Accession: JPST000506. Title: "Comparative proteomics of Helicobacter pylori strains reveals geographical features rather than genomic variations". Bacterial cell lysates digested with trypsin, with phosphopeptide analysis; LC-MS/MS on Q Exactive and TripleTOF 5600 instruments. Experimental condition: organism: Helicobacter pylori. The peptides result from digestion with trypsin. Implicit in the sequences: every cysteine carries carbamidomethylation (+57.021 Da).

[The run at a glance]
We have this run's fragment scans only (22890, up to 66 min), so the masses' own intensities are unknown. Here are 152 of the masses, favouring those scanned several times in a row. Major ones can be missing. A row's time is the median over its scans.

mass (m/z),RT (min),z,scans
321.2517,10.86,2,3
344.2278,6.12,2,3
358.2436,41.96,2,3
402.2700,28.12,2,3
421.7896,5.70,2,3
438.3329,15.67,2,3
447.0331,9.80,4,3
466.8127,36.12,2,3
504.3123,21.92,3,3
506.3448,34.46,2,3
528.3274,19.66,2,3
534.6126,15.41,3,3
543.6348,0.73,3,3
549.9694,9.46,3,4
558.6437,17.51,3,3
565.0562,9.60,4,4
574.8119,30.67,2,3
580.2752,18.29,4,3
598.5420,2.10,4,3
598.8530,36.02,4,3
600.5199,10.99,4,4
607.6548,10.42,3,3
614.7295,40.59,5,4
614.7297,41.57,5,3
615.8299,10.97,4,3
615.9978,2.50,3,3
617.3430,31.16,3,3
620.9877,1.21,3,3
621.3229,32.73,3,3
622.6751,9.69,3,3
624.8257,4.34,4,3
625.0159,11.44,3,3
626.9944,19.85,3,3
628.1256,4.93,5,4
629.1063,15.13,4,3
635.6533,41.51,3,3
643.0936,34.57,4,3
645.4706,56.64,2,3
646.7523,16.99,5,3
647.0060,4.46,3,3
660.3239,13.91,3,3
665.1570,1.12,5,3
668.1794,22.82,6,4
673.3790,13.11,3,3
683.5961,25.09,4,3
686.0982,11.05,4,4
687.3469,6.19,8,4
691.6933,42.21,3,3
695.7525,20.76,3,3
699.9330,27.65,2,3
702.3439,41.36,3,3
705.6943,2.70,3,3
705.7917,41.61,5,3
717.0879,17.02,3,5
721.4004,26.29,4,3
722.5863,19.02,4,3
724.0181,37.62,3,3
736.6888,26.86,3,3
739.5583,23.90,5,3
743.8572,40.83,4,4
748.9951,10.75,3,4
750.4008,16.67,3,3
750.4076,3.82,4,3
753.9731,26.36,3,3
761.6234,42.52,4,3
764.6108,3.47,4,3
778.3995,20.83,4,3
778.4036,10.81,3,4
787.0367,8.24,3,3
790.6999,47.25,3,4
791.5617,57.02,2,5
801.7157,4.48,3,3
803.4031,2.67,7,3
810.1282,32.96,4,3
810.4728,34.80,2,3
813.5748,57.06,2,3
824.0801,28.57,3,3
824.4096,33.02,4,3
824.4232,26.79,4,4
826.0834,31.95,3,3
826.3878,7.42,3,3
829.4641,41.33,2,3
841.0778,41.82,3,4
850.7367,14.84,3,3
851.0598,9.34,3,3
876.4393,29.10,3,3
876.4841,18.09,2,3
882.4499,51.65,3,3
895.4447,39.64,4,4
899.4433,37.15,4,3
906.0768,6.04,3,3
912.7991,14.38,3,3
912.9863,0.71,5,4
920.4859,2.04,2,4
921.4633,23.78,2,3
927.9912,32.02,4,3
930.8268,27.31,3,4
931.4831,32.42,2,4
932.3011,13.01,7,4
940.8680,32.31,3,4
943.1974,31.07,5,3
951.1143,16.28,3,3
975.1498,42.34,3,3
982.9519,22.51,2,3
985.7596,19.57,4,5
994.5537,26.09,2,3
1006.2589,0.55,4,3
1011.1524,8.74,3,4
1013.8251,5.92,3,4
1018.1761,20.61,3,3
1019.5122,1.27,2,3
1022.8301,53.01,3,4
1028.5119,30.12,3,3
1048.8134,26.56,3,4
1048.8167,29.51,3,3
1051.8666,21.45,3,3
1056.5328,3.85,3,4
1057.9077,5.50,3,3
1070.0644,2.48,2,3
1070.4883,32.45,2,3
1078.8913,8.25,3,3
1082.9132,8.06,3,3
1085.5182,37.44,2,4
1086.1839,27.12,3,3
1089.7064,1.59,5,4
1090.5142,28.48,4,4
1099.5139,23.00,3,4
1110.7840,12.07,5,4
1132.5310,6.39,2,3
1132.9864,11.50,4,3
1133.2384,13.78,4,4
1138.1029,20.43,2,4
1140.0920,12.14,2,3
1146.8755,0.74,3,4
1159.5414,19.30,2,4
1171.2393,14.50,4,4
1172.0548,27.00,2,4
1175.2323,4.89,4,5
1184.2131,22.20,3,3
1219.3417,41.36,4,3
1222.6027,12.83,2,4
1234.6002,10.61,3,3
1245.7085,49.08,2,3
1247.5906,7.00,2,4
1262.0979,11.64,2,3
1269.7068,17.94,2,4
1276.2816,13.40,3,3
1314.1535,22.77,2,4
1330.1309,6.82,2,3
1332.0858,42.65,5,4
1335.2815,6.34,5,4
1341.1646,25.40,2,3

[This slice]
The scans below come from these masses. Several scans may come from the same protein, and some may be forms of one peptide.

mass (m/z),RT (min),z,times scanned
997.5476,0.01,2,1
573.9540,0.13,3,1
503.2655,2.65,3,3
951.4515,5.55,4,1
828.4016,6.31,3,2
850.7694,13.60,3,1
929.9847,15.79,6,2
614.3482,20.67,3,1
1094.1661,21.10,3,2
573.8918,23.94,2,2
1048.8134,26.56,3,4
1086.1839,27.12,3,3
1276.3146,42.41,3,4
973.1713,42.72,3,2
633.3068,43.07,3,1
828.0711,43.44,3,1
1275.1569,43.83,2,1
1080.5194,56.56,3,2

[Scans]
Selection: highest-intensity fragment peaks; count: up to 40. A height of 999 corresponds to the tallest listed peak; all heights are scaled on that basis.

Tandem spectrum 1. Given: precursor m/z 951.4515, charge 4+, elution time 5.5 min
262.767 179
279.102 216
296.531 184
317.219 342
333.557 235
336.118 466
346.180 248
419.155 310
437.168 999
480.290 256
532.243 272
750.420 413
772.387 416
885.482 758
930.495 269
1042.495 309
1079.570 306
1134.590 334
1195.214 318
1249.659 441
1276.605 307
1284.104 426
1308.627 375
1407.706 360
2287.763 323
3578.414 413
Proposed peptide: GYDTIQANEMIGFKDDERDYSVAGEILEYYGIK
Estimated probability: 90%
Peak labels:
mz,ion
317.22,y3
336.12,b3
419.16,b4-H2O
437.17,b4
480.29,y4
532.24,b5-H2O
772.39,y6
885.48,y7
1042.50,y27^3+
1284.10,y22^2+

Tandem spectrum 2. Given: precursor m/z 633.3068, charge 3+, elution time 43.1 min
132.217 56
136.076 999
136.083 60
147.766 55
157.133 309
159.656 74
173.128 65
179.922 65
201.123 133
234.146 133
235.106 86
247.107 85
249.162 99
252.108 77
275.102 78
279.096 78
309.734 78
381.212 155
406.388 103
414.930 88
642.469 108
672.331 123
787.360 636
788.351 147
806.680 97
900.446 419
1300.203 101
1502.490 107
Proposed peptide: ALEYGIGMYLDYQFSK
Estimated probability: 90%
Peak labels:
mz,ion
136.08,imm(Y)
157.13,a2
234.15,y2
235.11,internal-FS
279.10,internal-DY
381.21,y3
672.33,y5
787.36,y6
900.45,y7

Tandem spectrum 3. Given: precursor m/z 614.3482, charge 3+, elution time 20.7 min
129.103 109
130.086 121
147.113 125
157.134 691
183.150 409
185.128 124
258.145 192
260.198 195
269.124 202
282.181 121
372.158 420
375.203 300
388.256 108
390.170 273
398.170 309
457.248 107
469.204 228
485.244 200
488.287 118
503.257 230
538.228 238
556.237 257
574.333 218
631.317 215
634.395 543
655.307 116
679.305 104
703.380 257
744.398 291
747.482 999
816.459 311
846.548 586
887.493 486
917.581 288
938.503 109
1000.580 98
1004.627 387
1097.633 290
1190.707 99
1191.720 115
Proposed peptide: EM(ox)LLQIPIALEWLQK
Estimated probability: 99%
Peak labels:
mz,ion
129.10,y1-H2O
130.09,y1-NH3
147.11,y1
258.15,y2-NH3
372.16,b3-H2O
388.26,y3
390.17,b3
485.24,b4-H2O
503.26,b4
574.33,y4
631.32,b5
703.38,y5
744.40,b6
816.46,y6
887.49,y7
1000.58,y8
1097.63,y9
Probably co-isolated: AIPGNEASVSAVLNFLIK (3+), giving b2 185.13, y2 260.20, b3 282.18, y5 634.40, y6 747.48, y7 846.55, y8 917.58

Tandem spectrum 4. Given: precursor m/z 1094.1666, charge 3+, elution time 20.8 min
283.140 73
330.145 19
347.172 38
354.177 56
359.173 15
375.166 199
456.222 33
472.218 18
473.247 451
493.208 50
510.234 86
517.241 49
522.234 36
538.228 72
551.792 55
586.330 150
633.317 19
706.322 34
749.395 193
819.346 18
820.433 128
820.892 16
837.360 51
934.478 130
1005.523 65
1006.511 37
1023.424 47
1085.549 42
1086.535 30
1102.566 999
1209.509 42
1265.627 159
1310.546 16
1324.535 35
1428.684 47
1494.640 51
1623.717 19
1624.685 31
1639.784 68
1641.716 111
Proposed peptide: GLGWEYMGEWN(deam)GLFPNYYPANAYLPGGSR
Estimated probability: 50%
Alternative assignments: GIGWEYMGEWN(deam)GLFPNYYPANAYLPGGSR (prob. 50%)
These differ only by I and L, which have the same mass.
Peak labels for the leading candidate:
mz,ion
283.14,internal-PAN
354.18,internal-PANA
359.17,y4-NH3
375.17,internal-PNY
456.22,y5-NH3
472.22,internal-WN(deam)GL
473.25,y5
517.24,internal-PANAY
522.23,internal-FPNY
538.23,internal-PNYY
551.79,y11^2+
586.33,y6
633.32,y12^2+
706.32,b6
749.40,y7
819.35,b7-H2O
820.43,y8
837.36,b7
934.48,y9
1005.52,y10
1023.42,b9
1085.55,y11-NH3
1102.57,y11
1209.51,b10
1265.63,y12
1324.54,b11
1428.68,y13
1494.64,b13
1623.72,b14-H2O
1624.69,b14-NH3
1639.78,y15
1641.72,b14

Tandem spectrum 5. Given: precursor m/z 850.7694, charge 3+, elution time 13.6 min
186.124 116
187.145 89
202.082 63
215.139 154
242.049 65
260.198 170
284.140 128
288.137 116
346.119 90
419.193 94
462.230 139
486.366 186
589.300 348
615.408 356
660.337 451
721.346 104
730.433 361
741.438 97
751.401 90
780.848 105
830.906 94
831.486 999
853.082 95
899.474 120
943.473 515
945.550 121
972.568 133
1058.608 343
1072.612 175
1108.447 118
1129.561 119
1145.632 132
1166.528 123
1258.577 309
Proposed peptide: APTGYVAPWWEFSNITN(deam)ELLLK
Estimated probability: 98%
Peak labels:
mz,ion
187.15,y3^2+
202.08,internal-SN
215.14,internal-IT
260.20,y2
284.14,internal-PW
419.19,internal-PTGY
486.37,y4
589.30,b6
615.41,y5
660.34,b7
730.43,y6
831.49,y7
943.47,b9
1058.61,y9
1129.56,b10
1145.63,y10
1258.58,b11

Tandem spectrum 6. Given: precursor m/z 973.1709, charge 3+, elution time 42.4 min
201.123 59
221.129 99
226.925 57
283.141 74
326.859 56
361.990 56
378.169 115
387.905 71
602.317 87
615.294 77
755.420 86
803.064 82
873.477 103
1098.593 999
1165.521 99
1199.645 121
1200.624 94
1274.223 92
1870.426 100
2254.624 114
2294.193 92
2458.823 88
Proposed peptide: IFESQM(ox)LNGEIEVVLTPQGTLAENLR
Estimated probability: 60%
Peak labels:
mz,ion
283.14,internal-PQG
602.32,y5
873.48,y8
1098.59,y10
1165.52,b10
1199.65,y11

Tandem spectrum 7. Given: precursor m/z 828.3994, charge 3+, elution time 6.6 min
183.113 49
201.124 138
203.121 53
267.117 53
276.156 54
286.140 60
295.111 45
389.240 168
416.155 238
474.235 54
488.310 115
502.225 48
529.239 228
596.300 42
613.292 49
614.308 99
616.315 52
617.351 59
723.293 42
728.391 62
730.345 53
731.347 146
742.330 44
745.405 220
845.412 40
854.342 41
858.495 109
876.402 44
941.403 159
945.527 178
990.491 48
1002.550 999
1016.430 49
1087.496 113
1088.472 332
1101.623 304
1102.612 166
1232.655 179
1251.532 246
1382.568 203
Proposed peptide: YDHIPEN(deam)AFYMVGSIQEVLEK
Estimated probability: 95%
Peak labels:
mz,ion
183.11,internal-SI-H2O
201.12,internal-SI
267.12,internal-YM-CO
276.16,y2
295.11,internal-YM
389.24,y3
416.16,b3
488.31,y4
529.24,b4
617.35,y5
728.39,y6-NH3
745.41,y6
858.50,y7
941.40,b8
945.53,y8
1002.55,y9
1088.47,b9
1101.62,y10
1232.66,y11
1251.53,b10
1382.57,b11

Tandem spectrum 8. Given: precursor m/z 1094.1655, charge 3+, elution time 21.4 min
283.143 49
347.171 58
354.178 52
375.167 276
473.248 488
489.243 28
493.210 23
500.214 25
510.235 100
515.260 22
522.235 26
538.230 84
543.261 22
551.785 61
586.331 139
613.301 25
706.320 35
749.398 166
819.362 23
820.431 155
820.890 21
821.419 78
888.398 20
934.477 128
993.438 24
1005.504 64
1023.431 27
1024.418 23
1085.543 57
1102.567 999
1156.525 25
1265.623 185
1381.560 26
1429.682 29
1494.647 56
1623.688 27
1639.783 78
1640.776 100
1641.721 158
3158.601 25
Proposed peptide: GLGWEYMGEWN(deam)GLFPNYYPANAYLPGGSR
Estimated probability: 45%
Alternative assignments: GIGWEYMGEWN(deam)GLFPNYYPANAYLPGGSR (prob. 45%)
These differ only by I and L, which have the same mass.
Peak labels for the leading candidate:
mz,ion
283.14,internal-PAN
354.18,internal-PANA
375.17,internal-PNY
473.25,y5
515.26,a5
522.24,internal-FPNY
538.23,internal-PNYY
543.26,b5
551.79,y11^2+
586.33,y6
706.32,b6
749.40,y7
819.36,b7-H2O
820.43,y8
934.48,y9
1005.50,y10
1023.43,b9
1085.54,y11-NH3
1102.57,y11
1265.62,y12
1381.56,b12
1494.65,b13
1623.69,b14-H2O
1639.78,y15
1640.78,y15 isotope
1641.72,b14

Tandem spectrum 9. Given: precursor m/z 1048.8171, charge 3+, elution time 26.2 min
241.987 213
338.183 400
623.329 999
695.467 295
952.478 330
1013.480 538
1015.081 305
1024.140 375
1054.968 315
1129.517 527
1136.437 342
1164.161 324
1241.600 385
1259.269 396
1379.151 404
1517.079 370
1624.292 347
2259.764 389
Proposed peptide: SPNSFGFVSPHDIGQM(ox)WIDQFDWVYR
Estimated probability: 60%
Peak labels:
mz,ion
338.18,y2
623.33,y4
1013.48,y7
1241.60,y9

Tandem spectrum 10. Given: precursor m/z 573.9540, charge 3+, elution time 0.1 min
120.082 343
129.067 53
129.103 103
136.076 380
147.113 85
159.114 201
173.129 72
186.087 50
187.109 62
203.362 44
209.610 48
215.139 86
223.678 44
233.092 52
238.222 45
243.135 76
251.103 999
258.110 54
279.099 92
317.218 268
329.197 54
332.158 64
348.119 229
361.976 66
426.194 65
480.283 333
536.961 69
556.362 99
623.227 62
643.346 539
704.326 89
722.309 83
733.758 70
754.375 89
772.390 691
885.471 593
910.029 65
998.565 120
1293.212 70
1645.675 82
Compared with scan 1, this peptide measures about 2082.94 Da lighter. The peaks in common include scan 1's y3, y4, y6 and y7.
Proposed peptide: DYSVAGEILEYYGIK
Estimated probability: 99%
Peak labels:
mz,ion
129.07,internal-AG
129.10,y1-H2O
136.08,imm(Y)
147.11,y1
159.11,y3^2+
187.11,internal-SV
215.14,internal-EI-CO
243.14,internal-EI
251.10,a2
258.11,internal-AGE
279.10,b2
317.22,y3
348.12,b3-H2O
480.28,y4
643.35,y5
722.31,b7
754.38,y6-H2O
772.39,y6
885.47,y7
998.57,y8

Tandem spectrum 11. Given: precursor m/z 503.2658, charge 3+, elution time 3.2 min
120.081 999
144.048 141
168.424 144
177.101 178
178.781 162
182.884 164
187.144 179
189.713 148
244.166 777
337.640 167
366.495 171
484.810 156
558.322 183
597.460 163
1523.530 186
Proposed peptide: ETLMQSLFNSIPK
Estimated probability: 60%
Peak labels:
mz,ion
120.08,imm(F)
244.17,y2
558.32,y5

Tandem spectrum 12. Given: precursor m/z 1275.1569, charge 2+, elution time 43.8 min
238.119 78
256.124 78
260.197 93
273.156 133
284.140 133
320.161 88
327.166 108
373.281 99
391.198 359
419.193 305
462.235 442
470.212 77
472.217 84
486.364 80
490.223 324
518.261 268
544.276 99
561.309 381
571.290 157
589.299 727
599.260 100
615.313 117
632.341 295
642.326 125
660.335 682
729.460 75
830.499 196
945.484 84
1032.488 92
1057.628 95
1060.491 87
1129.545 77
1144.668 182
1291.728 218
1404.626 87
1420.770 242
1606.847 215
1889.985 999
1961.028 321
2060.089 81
Against scan 5, the neutral mass is about 0.99 Da lighter. Shared peaks include scan 5's b6, b7, b10, y2 and y4. Shifted by that mass: scan 5's y7 to 830.50, y9 to 1057.63, y10 to 1144.67.
Proposed peptide: APTGYVAPWWEFSNITNELLLK
Estimated probability: 99%
Peak labels:
mz,ion
260.20,y2
284.14,internal-PW
320.16,internal-GYV
327.17,b4
373.28,y3
391.20,internal-GYVA
419.19,internal-PTGY
462.24,internal-FSNI
472.22,b5-H2O
486.36,y4
518.26,internal-PTGYV
571.29,b6-H2O
589.30,b6
599.26,internal-PWWE
632.34,a7
642.33,b7-H2O
660.34,b7
830.50,y7
945.48,y15^2+
1057.63,y9
1129.55,b10
1144.67,y10
1291.73,y11
1420.77,y12
1606.85,y13
1889.99,y15
1961.03,y16
2060.09,y17

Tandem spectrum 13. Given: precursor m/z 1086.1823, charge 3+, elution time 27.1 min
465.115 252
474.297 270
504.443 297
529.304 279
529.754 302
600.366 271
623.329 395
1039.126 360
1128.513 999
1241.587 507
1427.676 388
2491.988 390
Proposed peptide: KSPNSFGFVSPHDIGQMWIDQFDWVYR
Estimated probability: 60%
Peak labels:
mz,ion
623.33,y4
1128.51,y8
1241.59,y9
1427.68,y10

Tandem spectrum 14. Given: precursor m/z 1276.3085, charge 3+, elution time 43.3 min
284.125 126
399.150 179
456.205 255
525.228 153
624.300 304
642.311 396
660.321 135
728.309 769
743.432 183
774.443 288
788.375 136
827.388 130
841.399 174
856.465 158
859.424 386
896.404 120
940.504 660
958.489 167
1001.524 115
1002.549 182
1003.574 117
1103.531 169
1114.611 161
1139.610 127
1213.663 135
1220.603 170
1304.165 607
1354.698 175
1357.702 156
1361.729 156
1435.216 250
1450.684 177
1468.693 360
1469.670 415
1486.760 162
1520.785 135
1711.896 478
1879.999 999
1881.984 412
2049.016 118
Proposed peptide: N(deam)GSITSVQAVYVPADDLTDPAPASVFAHLDATTVLNR
Estimated probability: 90%
Peak labels:
mz,ion
284.13,internal-PAD
399.15,internal-PADD
456.21,b5-H2O
642.31,b7-H2O
660.32,b7
774.44,y7
788.38,b8
841.40,b9-H2O
856.47,y16^2+
859.42,b9
940.50,y18^2+
958.49,b10
1002.55,y9
1103.53,b11-H2O
1139.61,y10
1220.60,b12
1304.17,y25^2+
1357.70,y12
1435.22,y27^2+
1711.90,y16
1880.00,y18

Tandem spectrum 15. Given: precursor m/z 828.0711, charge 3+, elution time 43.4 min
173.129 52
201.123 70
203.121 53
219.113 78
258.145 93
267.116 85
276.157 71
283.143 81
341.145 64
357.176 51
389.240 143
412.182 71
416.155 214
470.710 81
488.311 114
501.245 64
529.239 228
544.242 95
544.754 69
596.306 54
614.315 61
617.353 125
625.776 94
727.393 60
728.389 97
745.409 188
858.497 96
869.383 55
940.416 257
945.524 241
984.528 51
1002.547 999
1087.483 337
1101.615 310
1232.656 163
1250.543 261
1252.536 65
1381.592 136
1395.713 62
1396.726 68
Compared with scan 7, this peptide measures about 0.98 Da lighter. Shared peaks include scan 7's y4, y5, y6, y7, y8, y9, y10 and y11. Shifted by that mass: scan 7's b8 to 940.42, b9 to 1087.48, b10 to 1250.54, b11 to 1381.59.
Proposed peptide: YDHIPENAFYMVGSIQEVLEK
Estimated probability: 99%
Peak labels:
mz,ion
173.13,internal-SI-CO
201.12,internal-SI
219.11,internal-AF
258.15,y2-H2O
276.16,y2
341.15,internal-PEN
357.18,internal-QEV
389.24,y3
412.18,internal-PENA
416.16,b3
470.71,b8^2+
488.31,y4
501.25,a4
529.24,b4
544.24,b9^2+
617.35,y5
625.78,b10^2+
727.39,y6-H2O
728.39,y6-NH3
745.41,y6
858.50,y7
869.38,b7
940.42,b8
945.52,y8
984.53,y9-H2O
1002.55,y9
1087.48,b9
1101.62,y10
1232.66,y11
1250.54,b10
1381.59,b11
1395.71,y12
1396.73,y12 isotope

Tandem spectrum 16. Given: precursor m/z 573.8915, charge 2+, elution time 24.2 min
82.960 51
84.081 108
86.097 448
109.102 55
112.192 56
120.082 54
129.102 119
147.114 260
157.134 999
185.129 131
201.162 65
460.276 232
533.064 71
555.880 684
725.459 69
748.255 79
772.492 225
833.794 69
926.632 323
Proposed peptide: none found

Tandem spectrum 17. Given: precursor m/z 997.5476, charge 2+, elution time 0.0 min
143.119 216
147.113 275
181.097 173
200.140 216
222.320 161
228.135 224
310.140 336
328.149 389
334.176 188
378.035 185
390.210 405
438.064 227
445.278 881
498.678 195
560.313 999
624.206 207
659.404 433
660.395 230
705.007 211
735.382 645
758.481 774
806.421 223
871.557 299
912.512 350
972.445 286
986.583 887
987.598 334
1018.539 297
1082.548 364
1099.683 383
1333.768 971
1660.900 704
Proposed peptide: GIYPTESFIDIVTLAQVK
Estimated probability: 99%
Peak labels:
mz,ion
143.12,a2
147.11,y1
200.14,internal-QV-CO
228.14,internal-QV
310.14,internal-PTE-H2O
328.15,internal-PTE
334.18,b3
445.28,y4
659.40,y6
758.48,y7
871.56,y8
986.58,y9
1099.68,y10
1333.77,y12
1660.90,y15

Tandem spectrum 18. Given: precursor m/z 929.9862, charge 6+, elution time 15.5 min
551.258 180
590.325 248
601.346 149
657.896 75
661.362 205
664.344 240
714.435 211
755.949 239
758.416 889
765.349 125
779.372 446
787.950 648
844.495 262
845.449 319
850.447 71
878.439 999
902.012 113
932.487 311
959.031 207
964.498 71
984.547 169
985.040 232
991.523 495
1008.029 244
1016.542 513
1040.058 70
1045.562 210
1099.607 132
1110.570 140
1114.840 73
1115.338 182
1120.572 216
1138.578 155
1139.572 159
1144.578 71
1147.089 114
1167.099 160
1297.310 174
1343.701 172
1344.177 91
Proposed peptide: none found

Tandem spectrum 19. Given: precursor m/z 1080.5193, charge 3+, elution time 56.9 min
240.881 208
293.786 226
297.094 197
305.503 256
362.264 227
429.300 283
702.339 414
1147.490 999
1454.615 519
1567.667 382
Proposed peptide: EILVAYGVDIDAVAGWLGSYGGEDSPDDISR
Estimated probability: 60%
Peak labels:
mz,ion
702.34,y6
1147.49,y11
1454.62,y14
1567.67,y15

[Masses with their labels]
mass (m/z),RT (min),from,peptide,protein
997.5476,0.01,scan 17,GIYPTESFIDIVTLAQVK,Outer membrane protein (A0AAD1G3Q6)
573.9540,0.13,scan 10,DYSVAGEILEYYGIK,a variant or close relative of ribA
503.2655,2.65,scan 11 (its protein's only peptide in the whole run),ETLMQSLFNSIPK (uncertain),"Carbon-nitrogen hydrolase family protein (A0AAW8XDX6), if the peptide is right (rests on one peptide)"
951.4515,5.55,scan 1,GYDTIQANEMIGFKDDERDYSVAGEILEYYGIK,a variant or close relative of ribA
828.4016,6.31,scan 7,YDHIPEN(deam)AFYMVGSIQEVLEK,atpD
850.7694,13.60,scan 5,APTGYVAPWWEFSNITN(deam)ELLLK,pgdA
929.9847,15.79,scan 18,unassigned,-
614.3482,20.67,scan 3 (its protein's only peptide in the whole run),EM(ox)LLQIPIALEWLQK,polA (rests on one peptide)
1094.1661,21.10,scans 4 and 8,GLGWEYMGEWN(deam)GLFPNYYPANAYLPGGSR (I or L uncertain),Outer membrane beta-barrel protein HofC (A0AAE5NYV2)
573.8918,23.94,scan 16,unassigned,-
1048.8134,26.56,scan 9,SPNSFGFVSPHDIGQM(ox)WIDQFDWVYR (uncertain),"pgdA, if the peptide is right"
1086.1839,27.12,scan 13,KSPNSFGFVSPHDIGQMWIDQFDWVYR (uncertain),"pgdA, if the peptide is right"
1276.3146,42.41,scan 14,N(deam)GSITSVQAVYVPADDLTDPAPASVFAHLDATTVLNR,atpD
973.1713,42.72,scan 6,IFESQM(ox)LNGEIEVVLTPQGTLAENLR (uncertain),"scoA, if the peptide is right"
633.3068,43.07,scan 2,ALEYGIGMYLDYQFSK,Outer membrane beta-barrel protein HofC (A0AAE5NYV2)
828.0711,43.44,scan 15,YDHIPENAFYMVGSIQEVLEK,atpD
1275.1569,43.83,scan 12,APTGYVAPWWEFSNITNELLLK,pgdA
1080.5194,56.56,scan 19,EILVAYGVDIDAVAGWLGSYGGEDSPDDISR (uncertain),"pgdA, if the peptide is right"

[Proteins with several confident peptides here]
- Scans 1 and 10: 2 peptides of GTP cyclohydrolase-2 (ribA, O08315) or of its close relatives.
- Scans 2, 4 and 8: 2 peptides of Outer membrane beta-barrel protein HofC (BB406_07770, A0AAE5NYV2). These scans cover residues 144-172 and 439-454 of its 528 residues.
- Scans 7, 14 and 15: 2 peptides of ATP synthase subunit beta (atpD, P55988). These scans cover residues 294-330 and 442-462 of its 469 residues.